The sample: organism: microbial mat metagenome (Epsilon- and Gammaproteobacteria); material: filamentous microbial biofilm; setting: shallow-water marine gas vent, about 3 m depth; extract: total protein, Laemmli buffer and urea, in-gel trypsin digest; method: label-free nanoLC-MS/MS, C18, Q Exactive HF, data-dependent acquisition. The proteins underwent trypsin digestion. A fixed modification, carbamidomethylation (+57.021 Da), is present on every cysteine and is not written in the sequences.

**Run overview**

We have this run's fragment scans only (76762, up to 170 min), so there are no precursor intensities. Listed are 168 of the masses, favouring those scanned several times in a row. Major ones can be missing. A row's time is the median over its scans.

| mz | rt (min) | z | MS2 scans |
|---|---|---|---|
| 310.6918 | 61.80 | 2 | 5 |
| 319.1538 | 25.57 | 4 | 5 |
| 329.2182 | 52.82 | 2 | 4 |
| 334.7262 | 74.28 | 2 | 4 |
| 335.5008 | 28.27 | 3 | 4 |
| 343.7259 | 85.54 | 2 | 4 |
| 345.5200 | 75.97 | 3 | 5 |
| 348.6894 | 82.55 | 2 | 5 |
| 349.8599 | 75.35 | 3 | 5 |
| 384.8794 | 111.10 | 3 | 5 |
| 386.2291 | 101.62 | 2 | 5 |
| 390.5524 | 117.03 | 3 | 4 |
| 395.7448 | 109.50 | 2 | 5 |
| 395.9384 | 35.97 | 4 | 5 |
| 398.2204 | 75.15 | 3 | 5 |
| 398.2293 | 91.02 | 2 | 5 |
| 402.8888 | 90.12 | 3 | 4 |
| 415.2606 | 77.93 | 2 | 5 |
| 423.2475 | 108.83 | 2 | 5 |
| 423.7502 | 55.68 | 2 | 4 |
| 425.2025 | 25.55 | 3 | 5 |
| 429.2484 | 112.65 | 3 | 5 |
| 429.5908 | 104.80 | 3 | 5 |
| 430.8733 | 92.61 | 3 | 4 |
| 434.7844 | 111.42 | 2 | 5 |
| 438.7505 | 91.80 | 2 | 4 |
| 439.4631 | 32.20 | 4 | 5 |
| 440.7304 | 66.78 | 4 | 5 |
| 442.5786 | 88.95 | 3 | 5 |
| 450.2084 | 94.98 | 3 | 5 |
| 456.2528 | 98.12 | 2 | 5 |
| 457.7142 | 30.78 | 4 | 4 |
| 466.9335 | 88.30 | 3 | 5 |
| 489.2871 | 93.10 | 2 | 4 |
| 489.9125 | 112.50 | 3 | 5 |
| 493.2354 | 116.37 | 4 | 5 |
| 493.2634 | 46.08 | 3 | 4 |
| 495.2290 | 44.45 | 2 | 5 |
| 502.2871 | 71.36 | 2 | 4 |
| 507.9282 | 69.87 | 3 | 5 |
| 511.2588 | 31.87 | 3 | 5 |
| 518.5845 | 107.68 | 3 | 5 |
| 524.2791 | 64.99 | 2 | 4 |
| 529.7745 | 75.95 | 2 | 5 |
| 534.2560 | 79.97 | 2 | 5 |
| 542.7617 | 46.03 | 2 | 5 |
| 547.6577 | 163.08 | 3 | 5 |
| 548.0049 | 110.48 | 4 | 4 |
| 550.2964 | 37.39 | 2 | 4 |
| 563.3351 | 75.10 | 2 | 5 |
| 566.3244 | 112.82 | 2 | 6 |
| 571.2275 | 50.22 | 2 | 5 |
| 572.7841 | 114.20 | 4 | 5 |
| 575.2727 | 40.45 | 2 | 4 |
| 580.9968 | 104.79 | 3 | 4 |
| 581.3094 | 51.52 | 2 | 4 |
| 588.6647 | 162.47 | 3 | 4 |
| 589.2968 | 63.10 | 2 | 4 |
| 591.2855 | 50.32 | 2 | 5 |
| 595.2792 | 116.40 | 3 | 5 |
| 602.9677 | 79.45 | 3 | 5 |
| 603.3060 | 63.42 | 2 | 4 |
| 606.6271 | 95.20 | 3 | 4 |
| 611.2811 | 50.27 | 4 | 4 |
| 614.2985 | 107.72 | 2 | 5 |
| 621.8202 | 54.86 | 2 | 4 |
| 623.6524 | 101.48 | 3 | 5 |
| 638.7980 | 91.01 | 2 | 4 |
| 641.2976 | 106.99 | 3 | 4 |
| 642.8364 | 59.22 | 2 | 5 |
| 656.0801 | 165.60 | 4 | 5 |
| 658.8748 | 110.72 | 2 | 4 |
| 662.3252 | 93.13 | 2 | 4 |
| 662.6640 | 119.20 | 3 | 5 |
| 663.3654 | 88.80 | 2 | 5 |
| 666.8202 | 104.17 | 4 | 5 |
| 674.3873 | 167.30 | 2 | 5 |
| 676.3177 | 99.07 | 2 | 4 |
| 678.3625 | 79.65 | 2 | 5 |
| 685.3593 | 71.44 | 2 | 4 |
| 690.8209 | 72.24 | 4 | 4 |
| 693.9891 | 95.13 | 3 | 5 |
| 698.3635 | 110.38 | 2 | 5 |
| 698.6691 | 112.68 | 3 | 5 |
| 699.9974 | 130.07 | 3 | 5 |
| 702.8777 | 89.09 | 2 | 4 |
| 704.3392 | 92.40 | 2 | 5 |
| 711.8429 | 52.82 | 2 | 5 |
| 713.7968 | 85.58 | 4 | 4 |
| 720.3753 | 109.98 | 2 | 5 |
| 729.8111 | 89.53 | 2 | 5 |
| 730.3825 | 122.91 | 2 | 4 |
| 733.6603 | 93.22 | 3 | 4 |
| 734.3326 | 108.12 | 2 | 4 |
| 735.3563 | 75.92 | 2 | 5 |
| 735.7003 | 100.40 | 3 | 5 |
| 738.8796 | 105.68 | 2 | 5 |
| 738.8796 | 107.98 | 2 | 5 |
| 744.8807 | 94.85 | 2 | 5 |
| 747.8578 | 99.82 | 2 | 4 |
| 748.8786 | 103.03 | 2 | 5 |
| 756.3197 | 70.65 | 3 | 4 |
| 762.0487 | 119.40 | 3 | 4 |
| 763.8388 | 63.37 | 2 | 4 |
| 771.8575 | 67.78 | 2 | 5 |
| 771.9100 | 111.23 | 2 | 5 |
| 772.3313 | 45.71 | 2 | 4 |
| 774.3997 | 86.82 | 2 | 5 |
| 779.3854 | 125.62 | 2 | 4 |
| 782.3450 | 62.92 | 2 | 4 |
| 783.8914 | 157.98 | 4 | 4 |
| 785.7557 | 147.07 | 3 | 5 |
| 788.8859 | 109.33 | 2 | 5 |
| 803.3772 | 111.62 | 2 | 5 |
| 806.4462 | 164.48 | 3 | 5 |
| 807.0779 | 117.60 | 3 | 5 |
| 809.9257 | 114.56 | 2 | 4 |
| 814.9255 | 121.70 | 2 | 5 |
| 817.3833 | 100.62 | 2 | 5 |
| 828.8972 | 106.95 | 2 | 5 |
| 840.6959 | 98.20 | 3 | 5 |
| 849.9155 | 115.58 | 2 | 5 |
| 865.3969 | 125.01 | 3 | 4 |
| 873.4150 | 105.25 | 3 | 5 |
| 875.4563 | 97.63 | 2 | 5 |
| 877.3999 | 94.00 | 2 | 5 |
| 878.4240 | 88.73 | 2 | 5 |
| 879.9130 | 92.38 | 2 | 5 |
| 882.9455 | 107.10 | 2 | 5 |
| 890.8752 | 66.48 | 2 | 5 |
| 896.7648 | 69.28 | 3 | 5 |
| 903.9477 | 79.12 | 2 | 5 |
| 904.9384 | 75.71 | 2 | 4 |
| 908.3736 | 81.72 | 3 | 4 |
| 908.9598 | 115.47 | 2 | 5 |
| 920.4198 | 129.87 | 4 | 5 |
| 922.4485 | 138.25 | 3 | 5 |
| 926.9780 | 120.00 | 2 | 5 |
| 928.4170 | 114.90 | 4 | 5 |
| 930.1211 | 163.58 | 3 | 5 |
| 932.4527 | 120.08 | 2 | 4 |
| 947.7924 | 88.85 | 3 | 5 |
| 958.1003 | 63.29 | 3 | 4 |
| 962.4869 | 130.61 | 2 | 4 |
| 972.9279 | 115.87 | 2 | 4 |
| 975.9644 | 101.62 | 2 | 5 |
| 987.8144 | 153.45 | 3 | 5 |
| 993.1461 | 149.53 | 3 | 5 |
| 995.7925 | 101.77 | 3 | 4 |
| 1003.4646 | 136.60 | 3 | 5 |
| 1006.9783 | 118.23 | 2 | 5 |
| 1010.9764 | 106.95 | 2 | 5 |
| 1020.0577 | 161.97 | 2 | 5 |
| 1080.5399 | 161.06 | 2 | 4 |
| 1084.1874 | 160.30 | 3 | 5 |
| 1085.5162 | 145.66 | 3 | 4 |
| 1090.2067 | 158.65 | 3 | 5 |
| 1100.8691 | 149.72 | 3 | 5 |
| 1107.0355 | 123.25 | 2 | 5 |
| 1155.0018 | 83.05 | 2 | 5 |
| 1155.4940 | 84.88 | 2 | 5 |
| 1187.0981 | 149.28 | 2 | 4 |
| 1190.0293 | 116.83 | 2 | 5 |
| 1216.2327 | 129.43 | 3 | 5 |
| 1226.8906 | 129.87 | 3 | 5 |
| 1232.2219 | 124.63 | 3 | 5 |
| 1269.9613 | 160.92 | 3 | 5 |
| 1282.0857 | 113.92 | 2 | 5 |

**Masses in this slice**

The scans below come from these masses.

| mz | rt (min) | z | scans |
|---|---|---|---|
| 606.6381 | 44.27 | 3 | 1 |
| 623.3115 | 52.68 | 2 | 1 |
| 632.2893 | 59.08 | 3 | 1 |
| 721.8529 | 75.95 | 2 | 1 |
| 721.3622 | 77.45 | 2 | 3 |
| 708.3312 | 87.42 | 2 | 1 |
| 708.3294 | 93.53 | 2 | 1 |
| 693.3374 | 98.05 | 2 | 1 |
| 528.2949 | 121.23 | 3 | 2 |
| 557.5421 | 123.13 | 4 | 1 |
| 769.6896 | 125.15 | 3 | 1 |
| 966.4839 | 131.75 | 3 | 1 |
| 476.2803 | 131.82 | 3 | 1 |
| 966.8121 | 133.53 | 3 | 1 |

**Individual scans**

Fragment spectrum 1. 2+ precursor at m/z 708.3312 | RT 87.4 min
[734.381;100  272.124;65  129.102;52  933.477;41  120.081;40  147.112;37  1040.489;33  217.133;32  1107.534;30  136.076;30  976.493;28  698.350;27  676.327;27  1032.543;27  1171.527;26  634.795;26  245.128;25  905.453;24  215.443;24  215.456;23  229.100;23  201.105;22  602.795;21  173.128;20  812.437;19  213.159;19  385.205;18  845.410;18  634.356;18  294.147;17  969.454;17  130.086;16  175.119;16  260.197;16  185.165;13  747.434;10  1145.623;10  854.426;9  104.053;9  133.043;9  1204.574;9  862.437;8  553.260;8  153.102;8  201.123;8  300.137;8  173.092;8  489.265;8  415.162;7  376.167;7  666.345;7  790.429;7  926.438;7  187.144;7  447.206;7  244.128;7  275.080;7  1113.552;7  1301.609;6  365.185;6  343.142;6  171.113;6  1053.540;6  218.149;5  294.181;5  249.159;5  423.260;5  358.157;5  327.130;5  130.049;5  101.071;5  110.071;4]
Peak labels: imm M = 104.053, imm F = 120.081, y1-H2O = 129.102, y1-NH3 = 130.086, y1 = 147.112, a2 = 217.133, b2 = 245.128, y2 = 294.147, int PMA = 300.137, b3-H2O = 358.157, y3 = 365.185, b3 = 376.167, int PMAD = 415.162, b4 = 447.206, y5-CH4SO = 489.265, y5 = 553.260, y12-CH4SO++ = 602.795, y12++ = 634.795, y6 = 666.345, precursor-CH4SO++ = 676.327, y8-CH4SO = 790.429, y8 = 854.426, y9-CH4SO = 905.453, y9 = 969.454, y10-CH4SO = 976.493, y10 = 1040.489, y11-CH4SO = 1107.534, y11 = 1171.527
Peptide matches:
1. FPMADSTLSTAM[Oxidation]K [99%]

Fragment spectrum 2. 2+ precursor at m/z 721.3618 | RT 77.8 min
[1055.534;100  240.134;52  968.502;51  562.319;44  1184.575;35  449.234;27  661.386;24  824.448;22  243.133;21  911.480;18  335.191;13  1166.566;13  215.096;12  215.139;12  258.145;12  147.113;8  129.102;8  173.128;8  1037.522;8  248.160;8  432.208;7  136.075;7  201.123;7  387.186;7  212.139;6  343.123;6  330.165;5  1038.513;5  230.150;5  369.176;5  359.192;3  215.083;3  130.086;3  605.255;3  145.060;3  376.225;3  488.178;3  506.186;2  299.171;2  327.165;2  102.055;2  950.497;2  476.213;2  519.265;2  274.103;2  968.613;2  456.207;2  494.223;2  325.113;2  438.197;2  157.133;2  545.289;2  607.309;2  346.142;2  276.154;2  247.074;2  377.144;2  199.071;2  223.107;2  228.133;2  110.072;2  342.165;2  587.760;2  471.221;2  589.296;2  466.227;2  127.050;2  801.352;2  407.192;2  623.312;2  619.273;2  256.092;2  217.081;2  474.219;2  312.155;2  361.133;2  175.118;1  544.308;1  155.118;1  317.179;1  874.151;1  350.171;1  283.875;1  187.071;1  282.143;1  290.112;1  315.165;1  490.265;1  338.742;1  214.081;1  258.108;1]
Peak labels: imm E = 102.055, b2-H2O = 127.050, y1-H2O = 129.102, y1-NH3 = 130.086, imm Y = 136.075, b2 = 145.060, y1 = 147.113, int SL-CO = 173.128, int ES-H2O = 199.071, int SL = 201.123, int LE-CO = 215.139, int ES = 217.081, int LN = 228.133, a3 = 230.150, b3-H2O = 240.134, int LE = 243.133, y2 = 248.160, int ESG-H2O = 256.092, b3 = 258.145, int ESG = 274.103, int SLE-H2O = 312.155, int LNS = 315.165, y3-H2O = 317.179, int SLE = 330.165, y3 = 335.191, int SYV = 350.171, a4 = 359.192, int ESGS = 361.133, b4-H2O = 369.176, int YVL = 376.225, b4 = 387.186, int GSYV = 407.192, y4-NH3 = 432.208, y4 = 449.234, b5-H2O = 456.207, b5 = 474.219, int YVLN = 490.265, y10-H2O++ = 519.265, y5-H2O = 544.308, y5-NH3 = 545.289, y5 = 562.319, y6 = 661.386, y7 = 824.448, y8 = 911.480, y9-H2O = 950.497, y9 = 968.502, y10-H2O = 1037.522, y10-NH3 = 1038.513, y10 = 1055.534, y11-H2O = 1166.566, y11 = 1184.575
Peptide matches:
1. GSLESGSYVLNSTK [99%]

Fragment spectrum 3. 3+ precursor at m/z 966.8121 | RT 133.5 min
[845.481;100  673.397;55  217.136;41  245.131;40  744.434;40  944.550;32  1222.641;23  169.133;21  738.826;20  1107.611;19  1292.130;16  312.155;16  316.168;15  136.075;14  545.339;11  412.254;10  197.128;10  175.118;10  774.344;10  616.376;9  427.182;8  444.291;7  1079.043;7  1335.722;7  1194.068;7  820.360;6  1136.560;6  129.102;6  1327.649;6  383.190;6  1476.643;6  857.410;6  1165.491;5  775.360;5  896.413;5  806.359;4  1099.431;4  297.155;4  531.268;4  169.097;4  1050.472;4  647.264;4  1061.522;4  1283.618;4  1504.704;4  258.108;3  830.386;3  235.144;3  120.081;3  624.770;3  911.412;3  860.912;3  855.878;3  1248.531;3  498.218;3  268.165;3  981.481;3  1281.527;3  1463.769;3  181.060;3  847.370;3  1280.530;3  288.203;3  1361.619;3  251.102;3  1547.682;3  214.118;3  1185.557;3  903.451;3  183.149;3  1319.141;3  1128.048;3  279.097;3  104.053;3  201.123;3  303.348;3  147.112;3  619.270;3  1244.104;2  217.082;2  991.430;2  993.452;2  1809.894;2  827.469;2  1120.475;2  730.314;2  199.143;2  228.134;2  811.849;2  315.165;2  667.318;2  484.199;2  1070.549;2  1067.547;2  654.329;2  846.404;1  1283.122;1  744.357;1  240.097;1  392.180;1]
Peak labels: imm M = 104.053, imm F = 120.081, imm Y = 136.075, y1 = 175.118, int VT = 201.123, int TD = 217.082, a2 = 217.136, int EQ-H2O = 240.097, b2 = 245.131, int EQ = 258.108, b3 = 316.168, y4 = 444.291, y5 = 545.339, y6 = 616.376, y7 = 673.397, y8 = 744.434, y9-H2O = 827.469, y9 = 845.481, b15++ = 846.404, y10 = 944.550, y24-NH3++ = 1283.122, y24-NH3++ 13C = 1283.618
Peptide matches:
1. IMAP[Oxidation]VDNGYKTDEQLDFVTAGATGLVR selected as M+1 [85%]

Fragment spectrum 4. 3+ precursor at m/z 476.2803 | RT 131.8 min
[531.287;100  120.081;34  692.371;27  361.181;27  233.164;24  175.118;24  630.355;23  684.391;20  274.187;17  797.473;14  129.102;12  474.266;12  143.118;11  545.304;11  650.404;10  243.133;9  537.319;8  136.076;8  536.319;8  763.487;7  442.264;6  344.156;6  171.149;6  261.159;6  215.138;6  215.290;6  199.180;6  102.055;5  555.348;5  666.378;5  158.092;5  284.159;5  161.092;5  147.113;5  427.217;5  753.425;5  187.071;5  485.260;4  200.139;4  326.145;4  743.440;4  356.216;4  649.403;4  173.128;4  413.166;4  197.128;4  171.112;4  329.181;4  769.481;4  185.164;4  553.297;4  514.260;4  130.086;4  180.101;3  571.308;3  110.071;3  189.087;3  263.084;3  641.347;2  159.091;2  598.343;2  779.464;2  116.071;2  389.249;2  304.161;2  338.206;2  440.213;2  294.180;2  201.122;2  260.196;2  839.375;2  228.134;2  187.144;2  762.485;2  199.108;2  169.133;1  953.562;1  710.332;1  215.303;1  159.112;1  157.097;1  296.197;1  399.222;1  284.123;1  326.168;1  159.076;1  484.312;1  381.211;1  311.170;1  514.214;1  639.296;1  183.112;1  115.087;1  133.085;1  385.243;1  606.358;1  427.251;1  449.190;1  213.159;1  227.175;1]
Peak labels: imm E = 102.055, int VG-CO = 129.102, int GL-CO = 143.118, int VG = 157.097, y1-NH3 = 158.092, int GE-CO = 159.076, int GL = 171.112, y1 = 175.118, b2-NH3 = 183.112, int LV-CO = 185.164, int GE = 187.071, int LL-CO = 199.180, b2 = 200.139, int LV = 213.159, int EL-CO = 215.138, int LL = 227.175, int GLG = 228.134, int EL = 243.133, y2 = 304.161, b3-H2O = 311.170, b3 = 329.181, int ELL-H2O = 338.206, y3-NH3 = 344.156, int ELL = 356.216, y3 = 361.181, int ELVG = 399.222, b4 = 442.264, y4 = 474.266, int KELL = 484.312, int ELLE = 485.260, y5-NH3 = 514.260, y5 = 531.287, b5 = 555.348, y6 = 630.355, b6-H2O = 666.378, b6 = 684.391, y7 = 743.440, a7 = 769.481, b7-H2O = 779.464, b7 = 797.473, b9 = 953.562
Peptide matches:
1. AKELLELVGLGER [99%]

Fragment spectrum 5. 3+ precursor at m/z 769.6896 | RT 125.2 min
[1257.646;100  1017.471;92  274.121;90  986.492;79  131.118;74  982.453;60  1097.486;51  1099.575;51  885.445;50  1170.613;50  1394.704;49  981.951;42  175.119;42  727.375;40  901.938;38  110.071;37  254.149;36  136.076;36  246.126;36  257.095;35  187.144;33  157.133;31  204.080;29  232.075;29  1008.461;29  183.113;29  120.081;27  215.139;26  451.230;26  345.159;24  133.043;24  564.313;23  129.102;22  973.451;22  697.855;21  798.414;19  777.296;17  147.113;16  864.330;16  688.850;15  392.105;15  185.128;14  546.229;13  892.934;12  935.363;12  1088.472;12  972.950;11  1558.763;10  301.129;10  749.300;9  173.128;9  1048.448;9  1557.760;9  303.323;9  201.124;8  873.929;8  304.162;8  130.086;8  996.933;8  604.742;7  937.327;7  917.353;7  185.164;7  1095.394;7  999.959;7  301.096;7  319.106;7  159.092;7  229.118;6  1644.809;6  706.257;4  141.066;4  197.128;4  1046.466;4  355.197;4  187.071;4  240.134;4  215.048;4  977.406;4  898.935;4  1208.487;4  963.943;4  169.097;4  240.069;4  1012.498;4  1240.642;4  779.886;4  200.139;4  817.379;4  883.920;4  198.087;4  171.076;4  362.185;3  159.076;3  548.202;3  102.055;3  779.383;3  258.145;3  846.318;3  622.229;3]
Peak labels: imm E = 102.055, imm H = 110.071, imm F = 120.081, imm C(cam) = 133.043, imm Y = 136.076, int GT-H2O = 141.066, int AL-CO = 157.133, int GT = 159.076, y1 = 175.119, int AL = 185.128, int LT-CO = 187.144, int LT-H2O = 197.128, int CA-CO = 204.080, int LT = 215.139, int CA = 232.075, a2 = 246.126, b2 = 274.121, int CGT-H2O = 301.096, int YH = 301.129, y2 = 304.162, int CGT = 319.106, b3 = 345.159, int CAC = 392.105, y3 = 451.230, y4 = 564.313, b11++ = 604.742, y12-H2O++ = 688.850, y12++ = 697.855, y5 = 727.375, y13++ = 779.383, y13++ 13C = 779.886, y7 = 885.445, y16-H2O++ = 892.934, y16++ = 901.938, y17-H2O++ = 972.950, y17-H2O++ 13C = 973.451, y17++ = 981.951, y17++ 13C = 982.453, y8 = 986.492, y18-H2O++ = 1008.461, y18++ = 1017.471, y19-H2O++ = 1088.472, y19++ = 1097.486, y9 = 1099.575, y10 = 1170.613, b11 = 1208.487, y11 = 1257.646, y12 = 1394.704, y13 = 1557.760, y13 13C = 1558.763, y14 = 1644.809
Peptide matches:
1. ICACGTSYHSALTASYLFER [95%]

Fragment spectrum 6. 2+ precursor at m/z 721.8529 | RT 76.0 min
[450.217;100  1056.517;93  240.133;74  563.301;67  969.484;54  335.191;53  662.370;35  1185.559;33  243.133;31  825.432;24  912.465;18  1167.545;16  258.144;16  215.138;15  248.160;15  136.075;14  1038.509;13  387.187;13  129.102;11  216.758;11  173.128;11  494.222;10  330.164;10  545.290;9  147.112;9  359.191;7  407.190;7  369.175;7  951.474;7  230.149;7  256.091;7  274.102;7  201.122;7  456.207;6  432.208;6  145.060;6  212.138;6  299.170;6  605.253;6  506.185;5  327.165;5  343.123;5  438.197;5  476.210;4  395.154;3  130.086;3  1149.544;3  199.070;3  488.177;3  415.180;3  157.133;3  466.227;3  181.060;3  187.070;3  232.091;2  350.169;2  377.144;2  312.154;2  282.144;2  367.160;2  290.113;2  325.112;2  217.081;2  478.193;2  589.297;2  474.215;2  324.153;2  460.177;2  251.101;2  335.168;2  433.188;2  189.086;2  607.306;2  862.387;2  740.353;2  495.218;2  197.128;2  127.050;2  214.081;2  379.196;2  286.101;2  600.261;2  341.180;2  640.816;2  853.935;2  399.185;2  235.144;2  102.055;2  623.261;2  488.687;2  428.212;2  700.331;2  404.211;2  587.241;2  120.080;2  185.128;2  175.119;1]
Against scan 2, the neutral mass is about 0.98 Da heavier. Recurring here: that scan's b2, b3, b4, b5, y1, y2 and y3. Shifted by that mass: that scan's y4 to 450.217, y5 to 563.301, y6 to 662.370, y7 to 825.432, y8 to 912.465.
Peak labels: imm E = 102.055, b2-H2O = 127.050, y1-H2O = 129.102, y1-NH3 = 130.086, imm Y = 136.075, b2 = 145.060, y1 = 147.112, int SL-CO = 173.128, int ST = 189.086, int ES-H2O = 199.070, int SL = 201.122, int SGS-H2O = 214.081, int LE-CO = 215.138, int ES = 217.081, a3 = 230.149, int SGS = 232.091, b3-H2O = 240.133, int LE = 243.133, y2 = 248.160, int SY = 251.101, int ESG-H2O = 256.091, b3 = 258.144, int ESG = 274.102, int SLE-H2O = 312.154, int SLE = 330.164, y3 = 335.191, int SYV = 350.169, a4 = 359.191, b4-H2O = 369.175, b4 = 387.187, int SGSY = 395.154, y7-H2O++ = 404.211, int GSYV = 407.190, y4-H2O = 432.208, y4-NH3 = 433.188, y4 = 450.217, b5-H2O = 456.207, b5 = 474.215, y5-H2O = 545.290, y5 = 563.301, b7-H2O = 600.261, y12-H2O++ = 640.816, y6 = 662.370, y7 = 825.432, b9-H2O = 862.387, y8 = 912.465, y9-H2O = 951.474, y9 = 969.484, y10-H2O = 1038.509, y10 = 1056.517, y11-H2O = 1167.545, y11 = 1185.559
Peptide matches:
1. GSLESGSYVLN[Deamidated]STK [99%]

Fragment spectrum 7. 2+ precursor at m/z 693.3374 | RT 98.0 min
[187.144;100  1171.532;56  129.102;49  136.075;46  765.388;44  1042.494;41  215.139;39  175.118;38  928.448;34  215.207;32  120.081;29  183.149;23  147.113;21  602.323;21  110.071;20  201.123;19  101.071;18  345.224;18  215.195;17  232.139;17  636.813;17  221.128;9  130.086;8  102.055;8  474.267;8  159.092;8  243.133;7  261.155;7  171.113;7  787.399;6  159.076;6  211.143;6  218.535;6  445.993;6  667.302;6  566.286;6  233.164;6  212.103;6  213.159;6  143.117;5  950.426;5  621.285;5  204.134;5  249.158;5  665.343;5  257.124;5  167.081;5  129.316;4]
Peak labels: imm Q = 101.071, imm E = 102.055, imm Y = 136.075, int IG-CO = 143.117, int IG = 171.113, y1 = 175.118, a2 = 187.144, b2 = 215.139, y2 = 232.139, int LE = 243.133, y3 = 345.224, y4 = 474.267, y5 = 602.323, b5 = 621.285, y6 = 765.388, y7 = 928.448, y8 = 1042.494, y9 = 1171.532
Peptide matches:
1. TLENYYQEIGR [99%]

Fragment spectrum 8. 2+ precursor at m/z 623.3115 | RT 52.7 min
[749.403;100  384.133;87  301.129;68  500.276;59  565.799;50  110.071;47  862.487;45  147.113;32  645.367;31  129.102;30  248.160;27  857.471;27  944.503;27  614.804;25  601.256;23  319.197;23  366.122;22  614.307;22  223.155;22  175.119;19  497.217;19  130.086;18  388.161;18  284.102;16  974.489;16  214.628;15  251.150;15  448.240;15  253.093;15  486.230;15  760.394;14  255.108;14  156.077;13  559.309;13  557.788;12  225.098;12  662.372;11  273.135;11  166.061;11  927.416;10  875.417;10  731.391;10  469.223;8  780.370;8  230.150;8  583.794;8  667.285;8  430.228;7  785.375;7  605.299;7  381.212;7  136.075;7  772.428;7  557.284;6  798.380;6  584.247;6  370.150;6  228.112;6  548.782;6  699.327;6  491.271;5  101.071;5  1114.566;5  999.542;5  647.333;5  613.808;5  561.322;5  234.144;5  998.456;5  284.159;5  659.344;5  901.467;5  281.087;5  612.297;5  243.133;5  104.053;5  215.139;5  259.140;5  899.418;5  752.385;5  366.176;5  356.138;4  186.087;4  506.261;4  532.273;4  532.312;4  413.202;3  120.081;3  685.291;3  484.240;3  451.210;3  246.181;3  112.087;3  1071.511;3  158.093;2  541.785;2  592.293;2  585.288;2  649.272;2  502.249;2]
Peak labels: imm R-NH3 = 112.087, y1-NH3 = 158.093, y1 = 175.119, b2-NH3 = 255.108, y2-NH3 = 259.140, b5++ = 301.129, b4 = 486.230, y10-NH3++ = 557.284, y10++ = 565.799, b5 = 601.256, precursor-H2O++ = 614.307, precursor-NH3++ = 614.804, y6 = 645.367, y7 = 760.394, b7 = 785.375, y8 = 875.417, b8 = 899.418, y9 = 974.489, b10 = 1071.511
Peptide matches:
1. DRVDDALNATR [99%]

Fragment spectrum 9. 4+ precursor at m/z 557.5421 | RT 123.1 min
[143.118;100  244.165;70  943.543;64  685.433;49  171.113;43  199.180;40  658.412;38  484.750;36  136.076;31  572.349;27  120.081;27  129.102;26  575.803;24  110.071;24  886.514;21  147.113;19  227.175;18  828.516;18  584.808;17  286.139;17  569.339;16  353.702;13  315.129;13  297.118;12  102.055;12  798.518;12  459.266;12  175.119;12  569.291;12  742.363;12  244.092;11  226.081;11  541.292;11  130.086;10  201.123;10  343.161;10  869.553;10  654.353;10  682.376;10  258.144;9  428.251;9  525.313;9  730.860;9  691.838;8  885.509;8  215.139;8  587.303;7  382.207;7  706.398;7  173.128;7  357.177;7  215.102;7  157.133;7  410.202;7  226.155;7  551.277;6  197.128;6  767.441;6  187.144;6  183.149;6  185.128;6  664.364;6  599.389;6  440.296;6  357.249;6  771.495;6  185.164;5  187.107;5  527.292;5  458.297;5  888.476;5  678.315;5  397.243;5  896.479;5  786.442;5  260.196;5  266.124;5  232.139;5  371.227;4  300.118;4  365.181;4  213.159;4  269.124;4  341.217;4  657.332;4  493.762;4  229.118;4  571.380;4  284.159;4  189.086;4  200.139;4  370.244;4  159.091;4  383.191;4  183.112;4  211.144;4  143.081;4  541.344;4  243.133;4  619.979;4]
Peak labels: imm E = 102.055, imm H = 110.071, imm F = 120.081, y1-H2O = 129.102, y1-NH3 = 130.086, imm Y = 136.076, y1 = 147.113, y2 = 260.196, b6++ = 353.702, y3-H2O = 370.244, y3-NH3 = 371.227, b4 = 440.296, b8++ = 484.750, y4 = 525.313, b9++ = 541.292, a5 = 541.344, b5 = 569.339, b10-H2O++ = 575.803, b10++ = 584.808, y5 = 654.353, b11-H2O++ = 657.332, b6 = 706.398, b12++ = 730.860, y6 = 767.441, y7 = 896.479
Peptide matches:
1. RALVEHFDISYELEHQIK [99%]

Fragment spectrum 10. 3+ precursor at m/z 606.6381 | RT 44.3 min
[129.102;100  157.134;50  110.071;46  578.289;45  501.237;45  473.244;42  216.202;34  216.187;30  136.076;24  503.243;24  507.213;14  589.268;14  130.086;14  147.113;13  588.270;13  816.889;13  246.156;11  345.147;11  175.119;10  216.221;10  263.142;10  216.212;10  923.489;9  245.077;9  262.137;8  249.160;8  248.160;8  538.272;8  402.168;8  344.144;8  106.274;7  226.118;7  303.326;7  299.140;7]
Peak labels: none
Peptide matches: none found

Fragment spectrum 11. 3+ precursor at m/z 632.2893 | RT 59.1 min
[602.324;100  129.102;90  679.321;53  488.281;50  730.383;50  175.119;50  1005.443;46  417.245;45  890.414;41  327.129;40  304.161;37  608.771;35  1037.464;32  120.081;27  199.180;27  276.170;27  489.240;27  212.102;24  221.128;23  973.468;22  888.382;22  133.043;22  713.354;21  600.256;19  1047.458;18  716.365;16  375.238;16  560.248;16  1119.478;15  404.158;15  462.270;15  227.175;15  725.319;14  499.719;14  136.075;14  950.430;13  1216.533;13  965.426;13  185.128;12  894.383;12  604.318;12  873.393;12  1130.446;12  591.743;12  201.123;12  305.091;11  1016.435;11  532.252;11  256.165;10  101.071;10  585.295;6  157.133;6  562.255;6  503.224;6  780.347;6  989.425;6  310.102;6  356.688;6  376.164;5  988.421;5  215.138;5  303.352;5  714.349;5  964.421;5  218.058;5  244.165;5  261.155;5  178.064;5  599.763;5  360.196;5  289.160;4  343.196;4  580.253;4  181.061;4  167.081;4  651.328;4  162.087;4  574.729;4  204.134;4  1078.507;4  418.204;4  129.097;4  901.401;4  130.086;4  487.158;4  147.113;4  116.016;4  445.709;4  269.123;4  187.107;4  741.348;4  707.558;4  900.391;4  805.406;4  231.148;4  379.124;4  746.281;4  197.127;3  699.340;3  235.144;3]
Peak labels: imm Q = 101.071, imm F = 120.081, imm C(cam) = 133.043, int AI-CO = 157.133, y1 = 175.119, int AI = 185.128, int VS = 187.107, int PN = 212.102, int GC = 218.058, b2 = 276.170, y2 = 304.161, int SGC = 305.091, int PND = 327.129, y6-H2O++ = 356.688, b3 = 375.238, int VSGC = 404.158, y3 = 417.245, b8++ = 445.709, b4 = 462.270, int CPND = 487.158, y4 = 488.281, b9++ = 503.224, y9++ = 560.248, b10-NH3++ = 574.729, y5-NH3 = 585.295, y10-H2O++ = 599.763, y10-NH3++ = 600.256, y5 = 602.324, y10++ = 608.771, a6 = 651.328, b6 = 679.321, y6-NH3 = 713.354, y6 = 730.383, b8-NH3 = 873.393, b8 = 890.414, b9-NH3 = 988.421, b9-NH3 13C = 989.425, b9 = 1005.443, y9 = 1119.478, y10 = 1216.533
Peptide matches:
1. FKVSGCPNDCQNAIER [99%]

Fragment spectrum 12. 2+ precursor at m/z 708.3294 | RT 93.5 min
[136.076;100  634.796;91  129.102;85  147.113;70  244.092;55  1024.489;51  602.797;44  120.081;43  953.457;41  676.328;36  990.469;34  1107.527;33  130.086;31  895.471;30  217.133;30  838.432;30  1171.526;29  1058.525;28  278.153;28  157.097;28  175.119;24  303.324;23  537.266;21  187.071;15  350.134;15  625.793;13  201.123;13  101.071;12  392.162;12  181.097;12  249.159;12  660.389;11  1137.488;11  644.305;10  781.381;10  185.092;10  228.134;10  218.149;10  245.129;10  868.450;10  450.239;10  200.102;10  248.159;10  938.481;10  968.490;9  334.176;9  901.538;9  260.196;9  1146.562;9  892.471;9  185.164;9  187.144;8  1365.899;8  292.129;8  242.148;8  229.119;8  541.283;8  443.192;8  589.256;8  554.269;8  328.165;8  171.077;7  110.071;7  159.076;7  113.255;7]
The same precursor as scan 1, but 6 min later. A modification may sit on another residue here, which would move the fragments between the two sites. The peaks in common include that scan's b2, y1, y11 and y12++.
Peak labels: imm F = 120.081, y1-H2O = 129.102, y1-NH3 = 130.086, y1 = 147.113, a2 = 217.133, b2 = 245.129, y2 = 278.153, b3-CH4SO = 328.165, b3 = 392.162, y4 = 450.239, y5 = 537.266, y12-CH4SO++ = 602.797, y12-H2O++ = 625.793, y12++ = 634.796, precursor-CH4SO++ = 676.328, y8 = 838.432, y9 = 953.457, y10 = 1024.489, y11-CH4SO = 1107.527, y11 = 1171.526
Peptide matches:
1. FPM[Oxidation]ADSTLSTAMK [99%]

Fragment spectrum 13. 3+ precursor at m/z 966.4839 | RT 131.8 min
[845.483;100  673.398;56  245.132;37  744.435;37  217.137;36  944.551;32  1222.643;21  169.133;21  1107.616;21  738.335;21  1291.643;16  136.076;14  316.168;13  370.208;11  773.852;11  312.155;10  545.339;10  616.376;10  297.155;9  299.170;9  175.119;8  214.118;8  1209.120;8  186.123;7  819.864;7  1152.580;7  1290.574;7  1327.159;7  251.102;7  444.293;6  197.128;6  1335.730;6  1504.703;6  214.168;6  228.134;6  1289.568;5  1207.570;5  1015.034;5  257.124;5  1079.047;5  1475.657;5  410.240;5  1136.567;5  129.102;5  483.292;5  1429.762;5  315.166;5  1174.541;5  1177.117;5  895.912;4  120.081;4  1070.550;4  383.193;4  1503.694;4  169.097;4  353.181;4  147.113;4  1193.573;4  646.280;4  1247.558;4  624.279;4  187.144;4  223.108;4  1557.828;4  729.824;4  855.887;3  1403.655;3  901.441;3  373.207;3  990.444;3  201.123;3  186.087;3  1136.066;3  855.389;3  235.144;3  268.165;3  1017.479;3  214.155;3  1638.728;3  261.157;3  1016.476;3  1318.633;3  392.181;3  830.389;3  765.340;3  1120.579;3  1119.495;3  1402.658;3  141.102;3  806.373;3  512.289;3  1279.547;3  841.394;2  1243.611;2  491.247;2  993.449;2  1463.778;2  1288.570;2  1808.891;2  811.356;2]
Peak labels: none
Peptide matches: unassigned

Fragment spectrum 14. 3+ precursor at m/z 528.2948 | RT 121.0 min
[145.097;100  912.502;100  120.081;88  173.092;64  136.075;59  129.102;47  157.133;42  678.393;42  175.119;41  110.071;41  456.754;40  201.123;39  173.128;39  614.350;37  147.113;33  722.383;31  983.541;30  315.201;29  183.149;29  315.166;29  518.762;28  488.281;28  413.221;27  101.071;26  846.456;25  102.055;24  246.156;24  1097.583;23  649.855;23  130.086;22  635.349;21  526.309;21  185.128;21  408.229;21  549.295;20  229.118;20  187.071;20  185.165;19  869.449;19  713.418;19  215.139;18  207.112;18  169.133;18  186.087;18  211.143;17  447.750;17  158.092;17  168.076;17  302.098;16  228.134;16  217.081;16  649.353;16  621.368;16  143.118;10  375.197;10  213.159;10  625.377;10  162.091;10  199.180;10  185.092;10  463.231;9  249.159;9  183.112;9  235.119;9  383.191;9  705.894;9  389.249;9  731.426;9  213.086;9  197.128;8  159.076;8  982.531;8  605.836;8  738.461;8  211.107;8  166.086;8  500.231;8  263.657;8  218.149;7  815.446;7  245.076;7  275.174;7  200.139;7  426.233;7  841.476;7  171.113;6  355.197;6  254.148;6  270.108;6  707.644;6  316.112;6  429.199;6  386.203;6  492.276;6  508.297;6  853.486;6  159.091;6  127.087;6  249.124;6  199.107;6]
Peak labels: imm H = 110.071, imm F = 120.081, a2 = 145.097, y1-NH3 = 158.092, b2 = 173.092, y1 = 175.119, int SIN = 315.166, b4-H2O = 355.197, int SINA = 386.203, y7++ = 408.229, y8-H2O++ = 447.750, y8++ = 456.754, y9++ = 492.276, y10++ = 549.295, y11++ = 605.836, y5 = 621.368, y12++ = 649.353, y12++ 13C = 649.855, y6 = 678.393, y13++ = 705.894, y7 = 815.446, y8 = 912.502, y9 = 983.541, y10 = 1097.583
Peptide matches:
1. TALSINAPHGFVLSR [99%]

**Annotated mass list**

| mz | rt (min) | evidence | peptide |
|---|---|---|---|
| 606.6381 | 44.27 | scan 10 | not assigned |
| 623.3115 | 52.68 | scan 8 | DRVDDALNATR |
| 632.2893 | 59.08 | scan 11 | FKVSGCPNDCQNAIER |
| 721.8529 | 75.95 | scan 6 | GSLESGSYVLN[Deamidated]STK |
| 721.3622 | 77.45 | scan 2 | GSLESGSYVLNSTK |
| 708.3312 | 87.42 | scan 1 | FPMADSTLSTAM[Oxidation]K |
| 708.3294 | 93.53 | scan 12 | FPM[Oxidation]ADSTLSTAMK |
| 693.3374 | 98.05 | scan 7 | TLENYYQEIGR |
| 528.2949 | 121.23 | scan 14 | TALSINAPHGFVLSR |
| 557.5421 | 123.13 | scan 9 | RALVEHFDISYELEHQIK |
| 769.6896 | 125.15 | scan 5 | ICACGTSYHSALTASYLFER |
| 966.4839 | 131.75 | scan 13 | not assigned |
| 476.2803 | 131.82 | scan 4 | AKELLELVGLGER |
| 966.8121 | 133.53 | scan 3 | IMAP[Oxidation]VDNGYKTDEQLDFVTAGATGLVR selected as M+1 |